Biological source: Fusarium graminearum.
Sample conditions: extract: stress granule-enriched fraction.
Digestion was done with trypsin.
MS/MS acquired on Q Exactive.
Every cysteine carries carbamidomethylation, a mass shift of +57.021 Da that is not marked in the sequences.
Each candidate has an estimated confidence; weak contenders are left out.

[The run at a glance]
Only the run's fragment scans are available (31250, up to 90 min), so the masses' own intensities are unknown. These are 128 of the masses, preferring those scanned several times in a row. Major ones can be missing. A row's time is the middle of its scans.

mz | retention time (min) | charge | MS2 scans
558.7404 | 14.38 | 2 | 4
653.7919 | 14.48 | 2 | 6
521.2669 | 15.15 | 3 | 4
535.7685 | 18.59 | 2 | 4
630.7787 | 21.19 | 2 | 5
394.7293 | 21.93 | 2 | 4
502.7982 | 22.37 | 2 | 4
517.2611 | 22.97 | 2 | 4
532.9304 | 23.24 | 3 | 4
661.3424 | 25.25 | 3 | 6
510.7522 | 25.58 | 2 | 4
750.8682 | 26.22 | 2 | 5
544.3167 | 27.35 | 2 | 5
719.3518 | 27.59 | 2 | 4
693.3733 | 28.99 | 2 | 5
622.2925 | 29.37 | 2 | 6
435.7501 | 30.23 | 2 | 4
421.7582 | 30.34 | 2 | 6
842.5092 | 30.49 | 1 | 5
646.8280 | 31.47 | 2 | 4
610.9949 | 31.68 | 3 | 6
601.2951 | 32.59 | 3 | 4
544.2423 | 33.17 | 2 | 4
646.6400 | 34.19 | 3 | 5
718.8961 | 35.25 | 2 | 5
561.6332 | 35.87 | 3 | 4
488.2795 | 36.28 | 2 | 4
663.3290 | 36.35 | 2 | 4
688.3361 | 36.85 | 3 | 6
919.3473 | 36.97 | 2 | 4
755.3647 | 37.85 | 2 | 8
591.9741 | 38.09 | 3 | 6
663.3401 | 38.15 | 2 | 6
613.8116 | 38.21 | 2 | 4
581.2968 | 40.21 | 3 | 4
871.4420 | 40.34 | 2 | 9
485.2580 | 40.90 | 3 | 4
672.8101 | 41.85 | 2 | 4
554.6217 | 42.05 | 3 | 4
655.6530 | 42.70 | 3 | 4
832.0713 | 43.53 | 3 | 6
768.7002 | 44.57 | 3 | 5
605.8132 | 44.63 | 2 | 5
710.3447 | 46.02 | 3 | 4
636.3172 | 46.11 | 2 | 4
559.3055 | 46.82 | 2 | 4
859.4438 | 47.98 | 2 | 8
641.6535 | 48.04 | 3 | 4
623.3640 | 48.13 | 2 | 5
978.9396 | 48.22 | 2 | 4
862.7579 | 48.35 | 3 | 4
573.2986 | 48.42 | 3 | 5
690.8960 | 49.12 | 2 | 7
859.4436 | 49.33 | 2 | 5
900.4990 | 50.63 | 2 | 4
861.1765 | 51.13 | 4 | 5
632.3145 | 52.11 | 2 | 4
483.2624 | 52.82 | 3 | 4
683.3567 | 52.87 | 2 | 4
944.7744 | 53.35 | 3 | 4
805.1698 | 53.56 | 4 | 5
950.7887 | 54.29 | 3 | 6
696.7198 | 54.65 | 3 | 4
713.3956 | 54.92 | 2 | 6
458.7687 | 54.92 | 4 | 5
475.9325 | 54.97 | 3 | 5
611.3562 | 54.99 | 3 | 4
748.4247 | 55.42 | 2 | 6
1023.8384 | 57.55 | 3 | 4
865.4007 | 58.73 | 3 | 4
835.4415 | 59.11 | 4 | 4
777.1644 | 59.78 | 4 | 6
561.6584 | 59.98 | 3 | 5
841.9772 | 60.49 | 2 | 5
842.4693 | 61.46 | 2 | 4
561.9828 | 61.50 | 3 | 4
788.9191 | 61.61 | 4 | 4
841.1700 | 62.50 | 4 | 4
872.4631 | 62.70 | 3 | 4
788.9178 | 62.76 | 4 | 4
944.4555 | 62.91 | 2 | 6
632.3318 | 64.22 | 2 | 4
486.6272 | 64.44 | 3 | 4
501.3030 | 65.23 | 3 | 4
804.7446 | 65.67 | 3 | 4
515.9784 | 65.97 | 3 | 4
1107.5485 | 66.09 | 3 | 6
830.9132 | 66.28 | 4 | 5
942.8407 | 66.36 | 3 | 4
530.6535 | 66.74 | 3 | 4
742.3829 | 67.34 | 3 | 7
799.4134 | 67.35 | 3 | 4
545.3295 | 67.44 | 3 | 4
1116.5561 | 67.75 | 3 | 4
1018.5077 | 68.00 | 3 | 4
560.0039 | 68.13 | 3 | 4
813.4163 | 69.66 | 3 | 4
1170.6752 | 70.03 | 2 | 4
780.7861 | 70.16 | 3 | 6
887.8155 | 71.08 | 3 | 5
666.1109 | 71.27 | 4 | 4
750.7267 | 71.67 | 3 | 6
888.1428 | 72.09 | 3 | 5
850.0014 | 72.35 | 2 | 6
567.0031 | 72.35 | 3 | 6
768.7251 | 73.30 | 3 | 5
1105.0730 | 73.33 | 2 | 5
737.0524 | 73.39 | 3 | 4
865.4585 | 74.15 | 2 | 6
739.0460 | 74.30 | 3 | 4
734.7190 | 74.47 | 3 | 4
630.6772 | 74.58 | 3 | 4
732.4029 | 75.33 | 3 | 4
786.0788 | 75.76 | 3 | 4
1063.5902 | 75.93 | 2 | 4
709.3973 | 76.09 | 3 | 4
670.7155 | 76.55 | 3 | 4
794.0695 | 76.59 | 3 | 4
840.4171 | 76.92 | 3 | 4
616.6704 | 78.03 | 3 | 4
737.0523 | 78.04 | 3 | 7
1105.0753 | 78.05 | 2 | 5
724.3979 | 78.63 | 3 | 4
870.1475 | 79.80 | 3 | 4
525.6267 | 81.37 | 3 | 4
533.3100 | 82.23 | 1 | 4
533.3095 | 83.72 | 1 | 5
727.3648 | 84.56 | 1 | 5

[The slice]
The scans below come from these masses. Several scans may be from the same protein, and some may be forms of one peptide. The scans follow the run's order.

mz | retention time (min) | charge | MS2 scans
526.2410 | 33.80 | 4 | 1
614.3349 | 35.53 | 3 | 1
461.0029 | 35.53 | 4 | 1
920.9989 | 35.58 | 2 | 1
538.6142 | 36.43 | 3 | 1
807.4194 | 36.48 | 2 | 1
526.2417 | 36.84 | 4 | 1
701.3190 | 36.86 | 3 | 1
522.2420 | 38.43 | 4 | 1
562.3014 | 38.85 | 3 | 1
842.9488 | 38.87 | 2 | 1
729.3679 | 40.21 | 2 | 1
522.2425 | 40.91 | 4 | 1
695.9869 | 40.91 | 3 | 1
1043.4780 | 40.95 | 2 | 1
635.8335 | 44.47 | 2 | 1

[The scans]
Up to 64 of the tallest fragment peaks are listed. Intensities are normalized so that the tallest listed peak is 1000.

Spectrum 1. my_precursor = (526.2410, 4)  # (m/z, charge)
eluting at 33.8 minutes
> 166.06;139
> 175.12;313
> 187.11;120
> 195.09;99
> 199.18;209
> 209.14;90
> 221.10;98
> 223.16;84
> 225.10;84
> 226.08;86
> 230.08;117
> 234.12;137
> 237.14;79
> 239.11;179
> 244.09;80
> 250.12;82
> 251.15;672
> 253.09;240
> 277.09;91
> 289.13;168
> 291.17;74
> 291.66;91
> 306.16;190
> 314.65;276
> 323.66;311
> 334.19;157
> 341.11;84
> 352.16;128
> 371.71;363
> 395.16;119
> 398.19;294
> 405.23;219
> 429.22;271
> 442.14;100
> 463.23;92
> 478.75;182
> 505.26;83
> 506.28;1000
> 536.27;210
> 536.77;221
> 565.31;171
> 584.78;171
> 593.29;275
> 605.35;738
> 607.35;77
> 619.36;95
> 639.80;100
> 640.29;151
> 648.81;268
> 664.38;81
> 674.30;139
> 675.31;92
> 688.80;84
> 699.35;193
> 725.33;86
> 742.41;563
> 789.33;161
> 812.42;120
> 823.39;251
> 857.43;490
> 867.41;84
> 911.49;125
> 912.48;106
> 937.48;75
Annotation: y1+ = 175.12, HV-CO internal = 209.14, a2+ = 223.16, DH-CO internal = 225.10, ND internal = 230.08, HV internal = 237.14, DQ internal = 244.09, b2+ = 251.15, DH internal = 253.09, M[Oxidation]E internal = 277.09, y2-NH3+ = 289.13, y2+ = 306.16, b3-CH4SO+ = 334.19, VDH internal = 352.16, y6++ = 371.71, b6++ = 395.16, b3+ = 398.19, y3+ = 405.23, y7++ = 429.22, b4-CH4SO+ = 463.23, y8++ = 478.75, y4+ = 506.28, y9++ = 536.27, y9++ isotope = 536.77, y10-NH3++ = 584.78, y10++ = 593.29, y5+ = 605.35, y11-NH3++ = 648.81, b5+ = 674.30, b6-CH4SO+ = 725.33, y6+ = 742.41, b6+ = 789.33, y7+ = 857.43
Matches:
  LHM[Oxidation]EFDQNDVDHVTVMR, probability 99%
Probably co-isolated: THLNVVVIGHVDSGK (3+, m/z 525.63): b2+ = 239.11, y3+ = 291.17, y5+ = 505.26, b5+ = 565.31, b6+ = 664.38, y7+ = 699.35, y8+ = 812.42, y9+ = 911.49

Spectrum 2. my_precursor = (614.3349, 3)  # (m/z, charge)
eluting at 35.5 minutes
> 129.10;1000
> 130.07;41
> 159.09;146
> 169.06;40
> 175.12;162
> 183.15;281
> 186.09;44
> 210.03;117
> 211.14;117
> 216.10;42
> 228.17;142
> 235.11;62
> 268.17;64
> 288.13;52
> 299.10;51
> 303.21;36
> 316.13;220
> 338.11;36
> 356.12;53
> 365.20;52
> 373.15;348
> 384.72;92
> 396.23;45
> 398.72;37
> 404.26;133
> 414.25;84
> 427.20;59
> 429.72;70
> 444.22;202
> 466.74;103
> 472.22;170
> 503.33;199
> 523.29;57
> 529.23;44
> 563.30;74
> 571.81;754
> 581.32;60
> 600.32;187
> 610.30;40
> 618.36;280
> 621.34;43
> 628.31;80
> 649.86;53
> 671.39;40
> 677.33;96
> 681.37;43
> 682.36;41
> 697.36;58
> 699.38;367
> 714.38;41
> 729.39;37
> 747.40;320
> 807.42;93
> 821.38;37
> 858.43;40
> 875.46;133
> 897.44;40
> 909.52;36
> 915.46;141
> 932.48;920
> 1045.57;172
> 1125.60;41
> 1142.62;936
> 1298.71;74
Annotation: Imm-W = 159.09, y1+ = 175.12, GQ internal = 186.09, b2-NH3+ = 211.14, b2+ = 228.17, PIG internal = 268.17, WE-CO internal = 288.13, y2+ = 303.21, WE internal = 316.13, y6-H2O++ = 365.20, WEG internal = 373.15, PIGQ internal = 396.23, b7++ = 398.72, y3+ = 404.26, b3+ = 414.25, y7-NH3++ = 429.72, KWE internal = 444.22, y8++ = 466.74, WEGV internal = 472.22, y4+ = 503.33, y9++ = 523.29, y10-NH3++ = 563.30, y10++ = 571.81, y15+++ = 581.32, b5+ = 600.32, y5+ = 618.36, y11++ = 621.34, y12++ = 649.86, a6+ = 671.39, b6-H2O+ = 681.37, b6-NH3+ = 682.36, b6+ = 699.38, y13++ = 714.38, y6-H2O+ = 729.39, y6+ = 747.40, y14++ = 807.42, y7-NH3+ = 858.43, y7+ = 875.46, b8+ = 909.52, y8-NH3+ = 915.46, y8+ = 932.48, y9+ = 1045.57, y10-NH3+ = 1125.60, y10+ = 1142.62, y12+ = 1298.71
Matches:
  VKWEGVPIGQEDVTKR, probability 98%

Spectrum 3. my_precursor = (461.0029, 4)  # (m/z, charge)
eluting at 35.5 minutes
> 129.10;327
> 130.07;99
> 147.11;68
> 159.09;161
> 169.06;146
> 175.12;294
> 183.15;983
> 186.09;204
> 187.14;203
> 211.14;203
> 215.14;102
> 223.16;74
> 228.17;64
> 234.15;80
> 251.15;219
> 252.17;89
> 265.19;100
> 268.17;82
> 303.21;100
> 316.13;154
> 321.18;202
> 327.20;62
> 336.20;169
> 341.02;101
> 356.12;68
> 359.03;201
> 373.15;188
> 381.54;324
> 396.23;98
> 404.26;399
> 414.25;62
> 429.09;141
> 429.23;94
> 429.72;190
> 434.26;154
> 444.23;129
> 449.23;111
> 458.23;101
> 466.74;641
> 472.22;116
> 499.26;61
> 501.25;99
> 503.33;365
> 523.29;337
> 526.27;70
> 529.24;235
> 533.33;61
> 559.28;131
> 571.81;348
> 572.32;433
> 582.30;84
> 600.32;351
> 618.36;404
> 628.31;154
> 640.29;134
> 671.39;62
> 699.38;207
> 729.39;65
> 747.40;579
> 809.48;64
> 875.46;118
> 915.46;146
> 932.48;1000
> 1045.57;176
Same neutral mass as scan 2, in a different charge state and at about the same time. Shared peaks include scan 2's y5+, y6+, y7+, y8+, y8++, y9+, y9++ and y10++.
Annotation: Imm-W = 159.09, y1+ = 175.12, GQ internal = 186.09, b2-NH3+ = 211.14, b2+ = 228.17, y4++ = 252.17, PIG internal = 268.17, y2+ = 303.21, WE internal = 316.13, WEG internal = 373.15, y10+++ = 381.54, PIGQ internal = 396.23, y3+ = 404.26, b3+ = 414.25, y7-H2O++ = 429.23, y7-NH3++ = 429.72, KWE internal = 444.23, y8-NH3++ = 458.23, y8++ = 466.74, WEGV internal = 472.22, KWEG internal = 501.25, y4+ = 503.33, y9++ = 523.29, b4-NH3+ = 526.27, y10++ = 571.81, y10++ isotope = 572.32, b5-H2O+ = 582.30, b5+ = 600.32, y5+ = 618.36, PIGQED internal = 640.29, a6+ = 671.39, b6+ = 699.38, y6-H2O+ = 729.39, y6+ = 747.40, y7+ = 875.46, y8-NH3+ = 915.46, y8+ = 932.48, y9+ = 1045.57
Matches:
  VKWEGVPIGQEDVTKR, probability 99%

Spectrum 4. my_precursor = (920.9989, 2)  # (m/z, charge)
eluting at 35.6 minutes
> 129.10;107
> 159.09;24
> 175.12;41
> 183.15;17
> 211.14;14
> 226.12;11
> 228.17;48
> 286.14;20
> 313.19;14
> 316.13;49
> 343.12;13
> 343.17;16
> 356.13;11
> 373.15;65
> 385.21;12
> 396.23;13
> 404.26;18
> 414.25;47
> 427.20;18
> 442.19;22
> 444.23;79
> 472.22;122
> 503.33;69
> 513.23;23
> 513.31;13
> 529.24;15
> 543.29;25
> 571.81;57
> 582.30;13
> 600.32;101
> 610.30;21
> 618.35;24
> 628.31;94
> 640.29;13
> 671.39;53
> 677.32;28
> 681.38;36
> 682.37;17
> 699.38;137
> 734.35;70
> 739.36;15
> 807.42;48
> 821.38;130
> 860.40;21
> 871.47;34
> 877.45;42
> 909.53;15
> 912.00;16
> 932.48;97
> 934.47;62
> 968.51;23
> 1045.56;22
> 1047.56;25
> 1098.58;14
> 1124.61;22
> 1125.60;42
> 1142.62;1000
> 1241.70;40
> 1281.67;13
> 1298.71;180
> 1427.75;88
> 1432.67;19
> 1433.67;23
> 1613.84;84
Same neutral mass as scan 2, in a different charge state and at about the same time. Recurring here: that scan's y4+, y5+, y8+, y9+, y10+, y10++, y12+ and y14++.
Annotation: Imm-W = 159.09, y1+ = 175.12, b2-NH3+ = 211.14, b2+ = 228.17, EGV internal = 286.14, WE internal = 316.13, WEG internal = 373.15, y3+ = 404.26, b3+ = 414.25, KWE internal = 444.23, WEGV internal = 472.22, y4+ = 503.33, b4+ = 543.29, y10++ = 571.81, b5-H2O+ = 582.30, b5+ = 600.32, y5+ = 618.35, PIGQED internal = 640.29, a6+ = 671.39, b6-H2O+ = 681.38, b6+ = 699.38, y14++ = 807.42, y15++ = 871.47, b8+ = 909.53, parent-H2O++ = 912.00, y8+ = 932.48, y9+ = 1045.56, y10-H2O+ = 1124.61, y10-NH3+ = 1125.60, y10+ = 1142.62, y11+ = 1241.70, y12-NH3+ = 1281.67, y12+ = 1298.71, y13+ = 1427.75, y14+ = 1613.84
Matches:
  VKWEGVPIGQEDVTKR, probability 99%

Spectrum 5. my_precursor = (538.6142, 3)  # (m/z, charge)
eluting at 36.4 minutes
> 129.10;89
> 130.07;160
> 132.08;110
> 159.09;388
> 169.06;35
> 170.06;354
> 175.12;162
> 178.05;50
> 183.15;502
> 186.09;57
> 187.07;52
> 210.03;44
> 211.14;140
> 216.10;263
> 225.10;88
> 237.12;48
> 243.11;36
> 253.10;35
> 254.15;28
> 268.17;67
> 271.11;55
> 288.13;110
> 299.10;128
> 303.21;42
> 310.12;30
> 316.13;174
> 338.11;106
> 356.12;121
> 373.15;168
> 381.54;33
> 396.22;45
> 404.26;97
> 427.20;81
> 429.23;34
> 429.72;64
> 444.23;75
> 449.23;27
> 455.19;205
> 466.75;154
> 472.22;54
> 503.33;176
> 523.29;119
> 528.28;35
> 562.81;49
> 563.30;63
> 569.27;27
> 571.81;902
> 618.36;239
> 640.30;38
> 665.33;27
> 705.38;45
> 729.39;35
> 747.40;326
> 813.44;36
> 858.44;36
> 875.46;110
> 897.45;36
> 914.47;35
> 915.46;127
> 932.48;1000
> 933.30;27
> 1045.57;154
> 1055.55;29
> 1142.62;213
Against scan 3, this peptide measures about 227.16 Da lighter. The peaks in common include scan 3's y5+, y6+, y7+, y8+, y8++, y9+, y9++ and y10++. Shifted by that mass: scan 3's b5+ to 373.15 (b3+ here), b6+ to 472.22 (b4+ here).
Annotation: Imm-W = 159.09, EG-H2O internal = 169.06, y1+ = 175.12, PI-CO internal = 183.15, GQ internal = 186.09, EG internal = 187.07, PI internal = 211.14, GVP internal = 254.15, PIG internal = 268.17, a2+ = 288.13, y2+ = 303.21, b2+ = 316.13, b3+ = 373.15, PIGQ internal = 396.22, y3+ = 404.26, y7-H2O++ = 429.23, y7-NH3++ = 429.72, a4+ = 444.23, y8++ = 466.75, b4+ = 472.22, y4+ = 503.33, y9++ = 523.29, y10-H2O++ = 562.81, y10-NH3++ = 563.30, b5+ = 569.27, y10++ = 571.81, y5+ = 618.36, PIGQED internal = 640.30, y13-H2O++ = 705.38, y6-H2O+ = 729.39, y6+ = 747.40, y7-NH3+ = 858.44, y7+ = 875.46, y8-H2O+ = 914.47, y8-NH3+ = 915.46, y8+ = 932.48, y9+ = 1045.57, y10+ = 1142.62
Matches:
  WEGVPIGQEDVTKR, probability 99%

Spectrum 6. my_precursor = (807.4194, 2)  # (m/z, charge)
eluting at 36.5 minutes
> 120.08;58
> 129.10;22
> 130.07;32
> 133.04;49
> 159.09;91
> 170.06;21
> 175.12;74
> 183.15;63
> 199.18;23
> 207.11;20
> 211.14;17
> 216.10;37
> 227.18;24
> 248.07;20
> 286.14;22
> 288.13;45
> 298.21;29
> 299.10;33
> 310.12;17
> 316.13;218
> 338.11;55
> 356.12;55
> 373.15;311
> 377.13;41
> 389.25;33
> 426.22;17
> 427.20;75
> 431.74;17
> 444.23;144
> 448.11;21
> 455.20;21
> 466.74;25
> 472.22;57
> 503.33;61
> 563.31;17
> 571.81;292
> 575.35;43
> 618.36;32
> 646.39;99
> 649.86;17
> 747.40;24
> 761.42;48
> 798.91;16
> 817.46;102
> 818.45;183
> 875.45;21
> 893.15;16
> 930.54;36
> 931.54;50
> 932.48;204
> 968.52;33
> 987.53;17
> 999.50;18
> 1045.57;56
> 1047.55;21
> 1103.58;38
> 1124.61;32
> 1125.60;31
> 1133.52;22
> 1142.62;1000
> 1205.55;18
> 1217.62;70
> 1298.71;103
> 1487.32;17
The same neutral mass as scan 5, in a different charge state and at about the same time. Shared peaks include scan 5's y5+, y6+, y7+, y8+, y8++, y9+, y10+ and y10++.
Annotation: Imm-W = 159.09, y1+ = 175.12, PI-CO internal = 183.15, PI internal = 211.14, EGV internal = 286.14, a2+ = 288.13, b2+ = 316.13, b3+ = 373.15, a4+ = 444.23, y8++ = 466.74, b4+ = 472.22, y4+ = 503.33, y10-NH3++ = 563.31, y10++ = 571.81, y5+ = 618.36, y12++ = 649.86, y6+ = 747.40, parent-NH3++ = 798.91, y7+ = 875.45, y8+ = 932.48, y9+ = 1045.57, y10-H2O+ = 1124.61, y10-NH3+ = 1125.60, y10+ = 1142.62, y12+ = 1298.71
Matches:
  WEGVPIGQEDVTKR, probability 99%
Probably co-isolated: FSCNGDIGNASVTLR (2+, m/z 805.88): y3+ = 389.25, y5+ = 575.35, y6+ = 646.39, y8+ = 817.46, y9+ = 930.54

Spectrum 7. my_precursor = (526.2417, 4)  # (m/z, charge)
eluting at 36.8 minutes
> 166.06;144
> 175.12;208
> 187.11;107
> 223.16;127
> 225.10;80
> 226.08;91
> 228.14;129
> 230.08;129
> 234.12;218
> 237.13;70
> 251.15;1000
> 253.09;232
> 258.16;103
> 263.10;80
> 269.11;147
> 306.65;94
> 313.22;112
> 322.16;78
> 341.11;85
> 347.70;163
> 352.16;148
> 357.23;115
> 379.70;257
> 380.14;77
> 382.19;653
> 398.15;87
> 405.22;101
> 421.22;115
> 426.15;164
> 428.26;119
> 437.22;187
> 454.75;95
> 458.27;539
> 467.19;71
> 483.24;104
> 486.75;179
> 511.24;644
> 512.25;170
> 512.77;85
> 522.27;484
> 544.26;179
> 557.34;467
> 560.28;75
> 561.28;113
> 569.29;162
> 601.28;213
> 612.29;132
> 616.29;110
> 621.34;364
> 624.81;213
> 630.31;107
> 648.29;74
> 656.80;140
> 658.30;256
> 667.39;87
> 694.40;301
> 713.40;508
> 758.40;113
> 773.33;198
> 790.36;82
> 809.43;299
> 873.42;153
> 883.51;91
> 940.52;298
Annotation: y1+ = 175.12, a2+ = 223.16, DH-CO internal = 225.10, ND internal = 230.08, HV internal = 237.13, b2+ = 251.15, DH internal = 253.09, y2-CH4SO+ = 258.16, FD internal = 263.10, HM internal = 269.11, y2+ = 322.16, y6-CH4SO++ = 347.70, VDH internal = 352.16, y3-CH4SO+ = 357.23, y6++ = 379.70, HME-H2O internal = 380.14, b3+ = 382.19, HME internal = 398.15, y7-CH4SO++ = 405.22, y3+ = 421.22, y7++ = 437.22, y8-CH4SO++ = 454.75, y4-CH4SO+ = 458.27, DVDH internal = 467.19, a4+ = 483.24, y8++ = 486.75, b4+ = 511.24, y4+ = 522.27, y9++ = 544.26, y5-CH4SO+ = 557.34, y10-CH4SO++ = 569.29, y10++ = 601.28, y5+ = 621.34, a5+ = 630.31, y11-NH3++ = 656.80, b5+ = 658.30, y6-CH4SO+ = 694.40, y6+ = 758.40, b6+ = 773.33, y7-CH4SO+ = 809.43, y7+ = 873.42
Matches:
  LHMEFDQNDVDHVTVM[Oxidation]R, probability 99%

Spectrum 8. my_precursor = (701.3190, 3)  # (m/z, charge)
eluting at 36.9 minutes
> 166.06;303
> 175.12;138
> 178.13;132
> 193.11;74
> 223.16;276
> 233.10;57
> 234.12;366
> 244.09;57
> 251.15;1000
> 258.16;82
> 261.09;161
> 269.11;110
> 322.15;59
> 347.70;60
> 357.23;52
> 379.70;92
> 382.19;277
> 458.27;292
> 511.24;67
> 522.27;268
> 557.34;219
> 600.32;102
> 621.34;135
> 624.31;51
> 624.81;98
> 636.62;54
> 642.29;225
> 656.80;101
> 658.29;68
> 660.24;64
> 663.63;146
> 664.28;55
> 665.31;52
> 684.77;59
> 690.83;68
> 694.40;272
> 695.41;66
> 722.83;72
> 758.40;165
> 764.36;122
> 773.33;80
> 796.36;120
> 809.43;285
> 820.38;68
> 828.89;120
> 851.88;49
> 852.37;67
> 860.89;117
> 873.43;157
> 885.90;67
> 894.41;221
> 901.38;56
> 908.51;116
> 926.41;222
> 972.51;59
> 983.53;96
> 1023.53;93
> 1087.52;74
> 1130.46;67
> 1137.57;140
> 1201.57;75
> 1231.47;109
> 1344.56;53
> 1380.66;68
The same neutral mass as scan 7, in a different charge state and at about the same time. The peaks in common include that scan's b6+, y1+, y2+, y4+, y5+, y6+, y6++ and y7+.
Annotation: y1+ = 175.12, a2+ = 223.16, ME-CO internal = 233.10, DQ internal = 244.09, b2+ = 251.15, y2-CH4SO+ = 258.16, ME internal = 261.09, HM internal = 269.11, y2+ = 322.15, y6-CH4SO++ = 347.70, y3-CH4SO+ = 357.23, y6++ = 379.70, b3+ = 382.19, y4-CH4SO+ = 458.27, b4+ = 511.24, y4+ = 522.27, y5-CH4SO+ = 557.34, y5+ = 621.34, y11-NH3++ = 656.80, y16+++ = 663.63, y11++ = 665.31, y12-CH4SO++ = 690.83, y6-CH4SO+ = 694.40, y12++ = 722.83, y6+ = 758.40, y13-CH4SO++ = 764.36, b6+ = 773.33, y13++ = 796.36, y7-CH4SO+ = 809.43, y14-CH4SO++ = 828.89, y14-H2O++ = 851.88, y14-NH3++ = 852.37, y14++ = 860.89, y7+ = 873.43, y15-CH4SO++ = 894.41, b7+ = 901.38, y15++ = 926.41, y9+ = 1087.52, b9+ = 1130.46, y10-CH4SO+ = 1137.57, y10+ = 1201.57, b11+ = 1344.56, y12-CH4SO+ = 1380.66
Matches:
  LHMEFDQNDVDHVTVM[Oxidation]R, probability 99%

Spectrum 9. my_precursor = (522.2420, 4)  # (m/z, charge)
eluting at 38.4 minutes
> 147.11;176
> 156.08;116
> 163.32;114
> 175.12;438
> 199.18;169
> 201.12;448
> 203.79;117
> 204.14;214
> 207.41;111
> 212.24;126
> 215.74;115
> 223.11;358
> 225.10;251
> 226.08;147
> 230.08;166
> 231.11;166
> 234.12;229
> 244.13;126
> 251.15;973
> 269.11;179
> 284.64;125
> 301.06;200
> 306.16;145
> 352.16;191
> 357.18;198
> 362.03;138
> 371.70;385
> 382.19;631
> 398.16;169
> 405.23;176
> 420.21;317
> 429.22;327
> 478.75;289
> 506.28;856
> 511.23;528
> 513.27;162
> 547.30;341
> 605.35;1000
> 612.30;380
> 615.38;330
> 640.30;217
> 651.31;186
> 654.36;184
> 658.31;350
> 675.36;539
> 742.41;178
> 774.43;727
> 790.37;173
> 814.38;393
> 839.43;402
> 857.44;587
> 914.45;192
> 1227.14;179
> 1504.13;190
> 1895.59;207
Against scan 1, this peptide measures about 16.00 Da lighter. The peaks in common include that scan's y3+, y4+, y5+, y6+, y6++, y7+, y7++ and y8++. Shifted by that mass: scan 1's b3+ to 382.19, b5+ to 658.31.
Annotation: y1+ = 175.12, VT internal = 201.12, ND internal = 230.08, b2+ = 251.15, HM internal = 269.11, y2+ = 306.16, VDH internal = 352.16, y6++ = 371.70, b3+ = 382.19, y3+ = 405.23, y7-H2O++ = 420.21, y7++ = 429.22, y8++ = 478.75, y4+ = 506.28, b4+ = 511.23, y5+ = 605.35, b5+ = 658.31, y6+ = 742.41, y7-H2O+ = 839.43, y7+ = 857.44
Matches:
  LHMEFDQNDVDHVTVMR, probability 99%

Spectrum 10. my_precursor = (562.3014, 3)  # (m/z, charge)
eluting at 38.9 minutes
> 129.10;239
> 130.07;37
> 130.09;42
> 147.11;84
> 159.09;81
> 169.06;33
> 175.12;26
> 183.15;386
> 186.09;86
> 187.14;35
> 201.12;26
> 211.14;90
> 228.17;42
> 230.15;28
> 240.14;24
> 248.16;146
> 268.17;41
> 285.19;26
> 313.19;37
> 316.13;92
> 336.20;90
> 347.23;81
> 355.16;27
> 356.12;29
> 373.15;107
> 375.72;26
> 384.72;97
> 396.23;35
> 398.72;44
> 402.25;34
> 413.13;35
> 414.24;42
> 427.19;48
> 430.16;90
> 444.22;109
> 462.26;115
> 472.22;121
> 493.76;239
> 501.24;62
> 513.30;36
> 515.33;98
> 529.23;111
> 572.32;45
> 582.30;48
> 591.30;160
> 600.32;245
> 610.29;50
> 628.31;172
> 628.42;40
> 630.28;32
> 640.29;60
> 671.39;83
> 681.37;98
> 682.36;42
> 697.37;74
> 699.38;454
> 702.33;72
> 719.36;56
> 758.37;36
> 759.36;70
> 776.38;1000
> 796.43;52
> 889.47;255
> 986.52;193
Compared with scan 3, this peptide measures about 156.10 Da lighter. The peaks in common include scan 3's b2+, b5+ and b6+. Moved by the same mass: that scan's y2+ to 147.11 (y1+ here), y3+ to 248.16 (y2+ here), y4+ to 347.23 (y3+ here), y5+ to 462.26 (y4+ here), y6+ to 591.30 (y5+ here).
Annotation: y1-H2O+ = 129.10, y1-NH3+ = 130.09, y1+ = 147.11, Imm-W = 159.09, GQ internal = 186.09, VT internal = 201.12, b2-NH3+ = 211.14, b2+ = 228.17, y2-H2O+ = 230.15, y2+ = 248.16, PIG internal = 268.17, WE internal = 316.13, y3+ = 347.23, WEG internal = 373.15, PIGQ internal = 396.23, b7++ = 398.72, GQED internal = 430.16, KWE internal = 444.22, y4+ = 462.26, WEGV internal = 472.22, y9++ = 493.76, a5+ = 572.32, b5-H2O+ = 582.30, y5+ = 591.30, b5+ = 600.32, a6+ = 671.39, b6-H2O+ = 681.37, b6-NH3+ = 682.36, b6+ = 699.38, y6-NH3+ = 702.33, y6+ = 719.36, y7-H2O+ = 758.37, y7-NH3+ = 759.36, y7+ = 776.38, b7+ = 796.43, y8+ = 889.47, y9+ = 986.52
Matches:
  VKWEGVPIGQEDVTK, probability 99%

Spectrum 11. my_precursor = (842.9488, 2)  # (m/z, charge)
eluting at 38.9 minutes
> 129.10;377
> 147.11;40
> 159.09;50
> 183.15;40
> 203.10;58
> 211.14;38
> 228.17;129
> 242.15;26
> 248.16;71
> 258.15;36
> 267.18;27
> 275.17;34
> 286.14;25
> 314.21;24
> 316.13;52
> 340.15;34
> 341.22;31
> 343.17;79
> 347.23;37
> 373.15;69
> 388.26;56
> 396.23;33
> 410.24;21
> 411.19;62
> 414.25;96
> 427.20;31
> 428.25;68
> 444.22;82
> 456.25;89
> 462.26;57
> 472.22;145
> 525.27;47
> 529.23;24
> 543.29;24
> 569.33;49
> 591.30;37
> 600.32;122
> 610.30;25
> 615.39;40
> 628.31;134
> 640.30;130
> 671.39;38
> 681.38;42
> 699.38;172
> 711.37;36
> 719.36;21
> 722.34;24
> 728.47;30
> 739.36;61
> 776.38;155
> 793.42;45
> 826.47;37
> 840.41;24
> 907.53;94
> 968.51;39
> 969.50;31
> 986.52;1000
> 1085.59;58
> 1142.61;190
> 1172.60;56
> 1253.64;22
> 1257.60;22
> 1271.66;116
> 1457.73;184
The same neutral mass as scan 10, in a different charge state and at about the same time. The peaks in common include that scan's y1+, y2+, y3+, y4+, y5+, y6+, y7+ and y9+.
Annotation: y1-H2O+ = 129.10, y1+ = 147.11, Imm-W = 159.09, b2-NH3+ = 211.14, b2+ = 228.17, y2+ = 248.16, EGV internal = 286.14, WE internal = 316.13, y3+ = 347.23, WEG internal = 373.15, PIGQ internal = 396.23, b3+ = 414.25, KWE internal = 444.22, y4+ = 462.26, WEGV internal = 472.22, PIGQE internal = 525.27, b4+ = 543.29, y5+ = 591.30, b5+ = 600.32, PIGQED internal = 640.30, a6+ = 671.39, b6-H2O+ = 681.38, b6+ = 699.38, y6+ = 719.36, y7+ = 776.38, y14++ = 793.42, y9-H2O+ = 968.51, y9+ = 986.52, y10+ = 1085.59, y11+ = 1142.61, y12-H2O+ = 1253.64, y12+ = 1271.66, y13+ = 1457.73
Matches:
  VKWEGVPIGQEDVTK, probability 99%

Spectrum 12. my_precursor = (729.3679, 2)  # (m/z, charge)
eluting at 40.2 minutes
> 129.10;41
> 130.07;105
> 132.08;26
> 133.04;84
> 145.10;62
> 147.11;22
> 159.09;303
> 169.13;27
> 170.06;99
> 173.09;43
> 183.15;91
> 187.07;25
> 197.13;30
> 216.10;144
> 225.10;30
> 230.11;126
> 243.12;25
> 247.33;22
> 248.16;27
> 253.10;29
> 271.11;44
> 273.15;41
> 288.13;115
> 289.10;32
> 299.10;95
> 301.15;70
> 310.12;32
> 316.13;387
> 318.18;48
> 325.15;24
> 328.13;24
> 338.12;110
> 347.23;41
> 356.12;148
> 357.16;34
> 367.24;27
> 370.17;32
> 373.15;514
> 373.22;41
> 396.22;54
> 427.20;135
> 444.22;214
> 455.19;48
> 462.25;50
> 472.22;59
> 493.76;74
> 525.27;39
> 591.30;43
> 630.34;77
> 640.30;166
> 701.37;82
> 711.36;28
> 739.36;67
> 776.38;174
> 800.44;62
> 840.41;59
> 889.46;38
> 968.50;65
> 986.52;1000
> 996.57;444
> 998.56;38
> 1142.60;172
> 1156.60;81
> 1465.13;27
Compared with scan 5, this peptide measures about 156.10 Da lighter. Shared peaks include that scan's b2+, b3+ and b4+. Moved by the same mass: scan 5's y2+ to 147.11 (y1+ here), y3+ to 248.16 (y2+ here), y4+ to 347.23 (y3+ here), y5+ to 462.25 (y4+ here), y6+ to 591.30 (y5+ here).
Annotation: y1-H2O+ = 129.10, y1+ = 147.11, Imm-W = 159.09, VP-CO internal = 169.13, EG internal = 187.07, VP internal = 197.13, y2+ = 248.16, a2+ = 288.13, b2+ = 316.13, y3+ = 347.23, GVPI internal = 367.24, b3+ = 373.15, PIGQ internal = 396.22, y4+ = 462.25, b4+ = 472.22, y9++ = 493.76, PIGQE internal = 525.27, y5+ = 591.30, PIGQED internal = 640.30, y7+ = 776.38, y8+ = 889.46, y9-H2O+ = 968.50, y9+ = 986.52, y11+ = 1142.60
Matches:
  WEGVPIGQEDVTK, probability 99%

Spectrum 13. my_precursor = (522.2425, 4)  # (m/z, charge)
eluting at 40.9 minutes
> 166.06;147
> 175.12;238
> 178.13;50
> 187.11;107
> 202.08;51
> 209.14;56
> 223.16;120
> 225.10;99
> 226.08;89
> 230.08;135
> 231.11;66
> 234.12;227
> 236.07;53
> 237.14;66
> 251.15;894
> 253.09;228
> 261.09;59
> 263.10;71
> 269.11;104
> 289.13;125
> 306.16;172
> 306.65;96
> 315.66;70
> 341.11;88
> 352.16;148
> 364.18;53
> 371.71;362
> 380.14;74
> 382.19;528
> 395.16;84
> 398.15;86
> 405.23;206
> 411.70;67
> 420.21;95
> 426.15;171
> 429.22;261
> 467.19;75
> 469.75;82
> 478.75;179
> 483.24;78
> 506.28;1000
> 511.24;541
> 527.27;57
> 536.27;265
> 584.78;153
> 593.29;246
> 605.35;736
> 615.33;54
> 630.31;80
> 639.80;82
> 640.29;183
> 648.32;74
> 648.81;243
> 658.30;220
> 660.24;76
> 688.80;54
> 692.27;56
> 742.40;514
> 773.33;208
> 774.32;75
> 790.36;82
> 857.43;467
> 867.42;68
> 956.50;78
The same precursor as scan 9, but 2 min later. The peaks in common include scan 9's y3+, y4+, y5+, y6+, y6++, y7+, y7++ and y8++.
Annotation: y1+ = 175.12, ND-CO internal = 202.08, HV-CO internal = 209.14, a2+ = 223.16, DH-CO internal = 225.10, ND internal = 230.08, HV internal = 237.14, b2+ = 251.15, DH internal = 253.09, ME internal = 261.09, FD internal = 263.10, HM internal = 269.11, y2-NH3+ = 289.13, y2+ = 306.16, VDH internal = 352.16, b3-H2O+ = 364.18, y6++ = 371.71, HME-H2O internal = 380.14, b3+ = 382.19, HME internal = 398.15, y3+ = 405.23, y7-H2O++ = 420.21, y7++ = 429.22, DVDH internal = 467.19, y8-H2O++ = 469.75, y8++ = 478.75, a4+ = 483.24, y4+ = 506.28, b4+ = 511.24, y9++ = 536.27, y10-NH3++ = 584.78, y10++ = 593.29, y5+ = 605.35, a5+ = 630.31, b5-H2O+ = 640.29, y11-H2O++ = 648.32, y11-NH3++ = 648.81, b5+ = 658.30, y6+ = 742.40, b6+ = 773.33, y7+ = 857.43, y8+ = 956.50
Matches:
  LHMEFDQNDVDHVTVMR, probability 99%

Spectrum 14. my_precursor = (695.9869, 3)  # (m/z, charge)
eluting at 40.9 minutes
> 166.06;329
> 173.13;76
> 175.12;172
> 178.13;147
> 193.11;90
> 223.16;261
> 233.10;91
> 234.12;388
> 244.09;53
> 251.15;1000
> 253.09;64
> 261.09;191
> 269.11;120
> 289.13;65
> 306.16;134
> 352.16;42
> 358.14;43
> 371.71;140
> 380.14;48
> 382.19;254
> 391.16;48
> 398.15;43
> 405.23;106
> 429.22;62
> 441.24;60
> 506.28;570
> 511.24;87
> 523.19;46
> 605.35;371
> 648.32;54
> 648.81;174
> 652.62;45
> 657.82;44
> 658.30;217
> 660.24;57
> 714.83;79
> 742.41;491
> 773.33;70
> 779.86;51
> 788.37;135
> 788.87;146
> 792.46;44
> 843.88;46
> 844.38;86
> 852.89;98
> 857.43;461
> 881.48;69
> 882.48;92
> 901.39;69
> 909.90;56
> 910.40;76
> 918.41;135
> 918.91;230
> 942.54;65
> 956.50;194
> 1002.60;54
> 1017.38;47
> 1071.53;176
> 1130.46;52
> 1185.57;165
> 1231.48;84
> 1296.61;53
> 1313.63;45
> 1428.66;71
Same neutral mass as scan 9, in a different charge state, but 2 min later. The peaks in common include scan 9's y2+, y3+, y4+, y5+, y6+, y6++, y7+ and y7++.
Annotation: y1+ = 175.12, a2+ = 223.16, ME-CO internal = 233.10, DQ internal = 244.09, b2+ = 251.15, DH internal = 253.09, ME internal = 261.09, HM internal = 269.11, y2-NH3+ = 289.13, y2+ = 306.16, VDH internal = 352.16, DQN internal = 358.14, y6++ = 371.71, HME-H2O internal = 380.14, b3+ = 382.19, FDQ internal = 391.16, HME internal = 398.15, y3+ = 405.23, y7++ = 429.22, y4+ = 506.28, b4+ = 511.24, MEFD internal = 523.19, y5+ = 605.35, y11-H2O++ = 648.32, y11-NH3++ = 648.81, b5+ = 658.30, y12++ = 714.83, y6+ = 742.41, b6+ = 773.33, y13-NH3++ = 779.86, y13++ = 788.37, y13++ isotope = 788.87, y14-H2O++ = 843.88, y14-NH3++ = 844.38, y14++ = 852.89, y7+ = 857.43, b7+ = 901.39, y15-NH3++ = 909.90, y15-NH3++ isotope = 910.40, y15++ = 918.41, y15++ isotope = 918.91, y8+ = 956.50, y9+ = 1071.53, b9+ = 1130.46, y10+ = 1185.57, y11-NH3+ = 1296.61, y11+ = 1313.63, y12+ = 1428.66
Matches:
  LHMEFDQNDVDHVTVMR, probability 99%

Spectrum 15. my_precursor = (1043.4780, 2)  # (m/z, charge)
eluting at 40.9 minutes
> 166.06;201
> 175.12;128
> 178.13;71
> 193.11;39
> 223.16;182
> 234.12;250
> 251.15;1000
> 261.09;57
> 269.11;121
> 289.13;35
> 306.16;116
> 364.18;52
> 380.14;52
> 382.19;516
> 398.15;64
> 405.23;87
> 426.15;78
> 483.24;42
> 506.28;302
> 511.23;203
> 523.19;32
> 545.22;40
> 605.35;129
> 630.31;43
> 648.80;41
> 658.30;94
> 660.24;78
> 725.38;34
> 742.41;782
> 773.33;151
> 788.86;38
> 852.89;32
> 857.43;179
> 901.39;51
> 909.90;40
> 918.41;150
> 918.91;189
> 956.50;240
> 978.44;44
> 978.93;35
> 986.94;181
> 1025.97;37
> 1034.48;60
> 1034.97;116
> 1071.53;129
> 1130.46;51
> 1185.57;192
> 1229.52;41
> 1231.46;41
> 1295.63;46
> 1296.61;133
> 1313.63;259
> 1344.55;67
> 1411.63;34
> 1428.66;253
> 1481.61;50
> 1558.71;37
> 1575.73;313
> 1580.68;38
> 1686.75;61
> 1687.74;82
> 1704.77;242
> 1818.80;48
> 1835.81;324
Same neutral mass as scan 13, at another charge and at about the same time. Recurring here: that scan's y1+, y2+, y3+, y4+, y5+, y6+, y7+ and y8+.
Annotation: y1+ = 175.12, a2+ = 223.16, b2+ = 251.15, ME internal = 261.09, HM internal = 269.11, y2-NH3+ = 289.13, y2+ = 306.16, b3-H2O+ = 364.18, HME-H2O internal = 380.14, b3+ = 382.19, HME internal = 398.15, y3+ = 405.23, a4+ = 483.24, y4+ = 506.28, b4+ = 511.23, MEFD internal = 523.19, HMEF internal = 545.22, y5+ = 605.35, a5+ = 630.31, y11-NH3++ = 648.80, b5+ = 658.30, y6-NH3+ = 725.38, y6+ = 742.41, b6+ = 773.33, y14++ = 852.89, y7+ = 857.43, b7+ = 901.39, y15-NH3++ = 909.90, y15++ = 918.41, y15++ isotope = 918.91, y8+ = 956.50, y16++ = 986.94, parent-H2O++ = 1034.48, parent-NH3++ = 1034.97, y9+ = 1071.53, b9+ = 1130.46, y10+ = 1185.57, b10+ = 1229.52, y11-NH3+ = 1296.61, y11+ = 1313.63, b11+ = 1344.55, y12-NH3+ = 1411.63, y12+ = 1428.66, b12+ = 1481.61, y13-NH3+ = 1558.71, y13+ = 1575.73, b13+ = 1580.68, y14-H2O+ = 1686.75, y14-NH3+ = 1687.74, y14+ = 1704.77, y15+ = 1835.81
Matches:
  LHMEFDQNDVDHVTVMR, probability 99%

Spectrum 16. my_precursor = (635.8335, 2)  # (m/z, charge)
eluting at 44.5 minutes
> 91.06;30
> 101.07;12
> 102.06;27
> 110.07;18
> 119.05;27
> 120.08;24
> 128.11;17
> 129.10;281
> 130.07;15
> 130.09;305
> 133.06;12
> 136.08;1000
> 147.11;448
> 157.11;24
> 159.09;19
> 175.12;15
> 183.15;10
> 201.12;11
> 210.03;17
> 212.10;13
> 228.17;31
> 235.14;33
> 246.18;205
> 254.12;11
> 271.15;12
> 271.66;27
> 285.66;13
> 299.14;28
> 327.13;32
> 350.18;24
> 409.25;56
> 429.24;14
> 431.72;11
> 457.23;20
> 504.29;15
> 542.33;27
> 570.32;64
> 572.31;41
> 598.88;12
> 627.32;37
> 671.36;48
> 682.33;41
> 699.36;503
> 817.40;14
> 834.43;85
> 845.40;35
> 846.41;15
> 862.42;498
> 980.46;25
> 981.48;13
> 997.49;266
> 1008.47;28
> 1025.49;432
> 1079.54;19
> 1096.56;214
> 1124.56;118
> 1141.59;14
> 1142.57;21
Annotation: Imm-E = 102.06, y1-H2O+ = 129.10, y1-NH3+ = 130.09, Imm-Y = 136.08, y1+ = 147.11, Imm-W = 159.09, y2-H2O+ = 228.17, y2+ = 246.18, b2-NH3+ = 254.12, b2+ = 271.15, b4++ = 285.66, YY-CO internal = 299.14, YY internal = 327.13, b5++ = 350.18, y3+ = 409.25, a3+ = 429.24, b6++ = 431.72, b3+ = 457.23, b4+ = 570.32, y4+ = 572.31, parent-NH3++ = 627.32, a5+ = 671.36, b5-NH3+ = 682.33, b5+ = 699.36, a6+ = 834.43, b6-NH3+ = 845.40, b6+ = 862.42, a7+ = 997.49, b7-NH3+ = 1008.47, b7+ = 1025.49, a8+ = 1096.56, b8+ = 1124.56
Matches:
  RNWLEYYVK, probability 99%

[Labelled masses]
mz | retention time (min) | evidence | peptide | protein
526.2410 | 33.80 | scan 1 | LHM[Oxidation]EFDQNDVDHVTVMR | Uncharacterized protein (A0A4U9EXN3)
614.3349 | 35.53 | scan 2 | VKWEGVPIGQEDVTKR | Uncharacterized protein (A0A4U9EXN3)
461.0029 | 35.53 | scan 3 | VKWEGVPIGQEDVTKR | Uncharacterized protein (A0A4U9EXN3)
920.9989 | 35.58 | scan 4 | VKWEGVPIGQEDVTKR | Uncharacterized protein (A0A4U9EXN3)
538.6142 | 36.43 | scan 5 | WEGVPIGQEDVTKR | Uncharacterized protein (A0A4U9EXN3)
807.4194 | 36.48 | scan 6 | WEGVPIGQEDVTKR | Uncharacterized protein (A0A4U9EXN3)
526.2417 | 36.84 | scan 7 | LHMEFDQNDVDHVTVM[Oxidation]R | Uncharacterized protein (A0A4U9EXN3)
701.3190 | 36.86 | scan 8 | LHMEFDQNDVDHVTVM[Oxidation]R | Uncharacterized protein (A0A4U9EXN3)
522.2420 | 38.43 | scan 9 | LHMEFDQNDVDHVTVMR | Uncharacterized protein (A0A4U9EXN3)
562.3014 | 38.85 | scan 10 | VKWEGVPIGQEDVTK | Uncharacterized protein (A0A4U9EXN3)
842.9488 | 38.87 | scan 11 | VKWEGVPIGQEDVTK | Uncharacterized protein (A0A4U9EXN3)
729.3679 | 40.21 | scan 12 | WEGVPIGQEDVTK | Uncharacterized protein (A0A4U9EXN3)
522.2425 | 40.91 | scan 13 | LHMEFDQNDVDHVTVMR | Uncharacterized protein (A0A4U9EXN3)
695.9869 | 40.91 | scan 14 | LHMEFDQNDVDHVTVMR | Uncharacterized protein (A0A4U9EXN3)
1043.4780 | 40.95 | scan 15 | LHMEFDQNDVDHVTVMR | Uncharacterized protein (A0A4U9EXN3)
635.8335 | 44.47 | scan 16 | RNWLEYYVK | Uncharacterized protein (A0A4U9EXN3)

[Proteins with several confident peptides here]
- Scans 1, 2, 3, 4, 5, 6, 7, 8, 9, 10, 11, 12, 13, 14, 15 and 16: 6 peptides of Uncharacterized protein (FUG_LOCUS187951, A0A4U9EXN3, Gibberella zeae). These scans cover residues 273-313 of its 325 residues.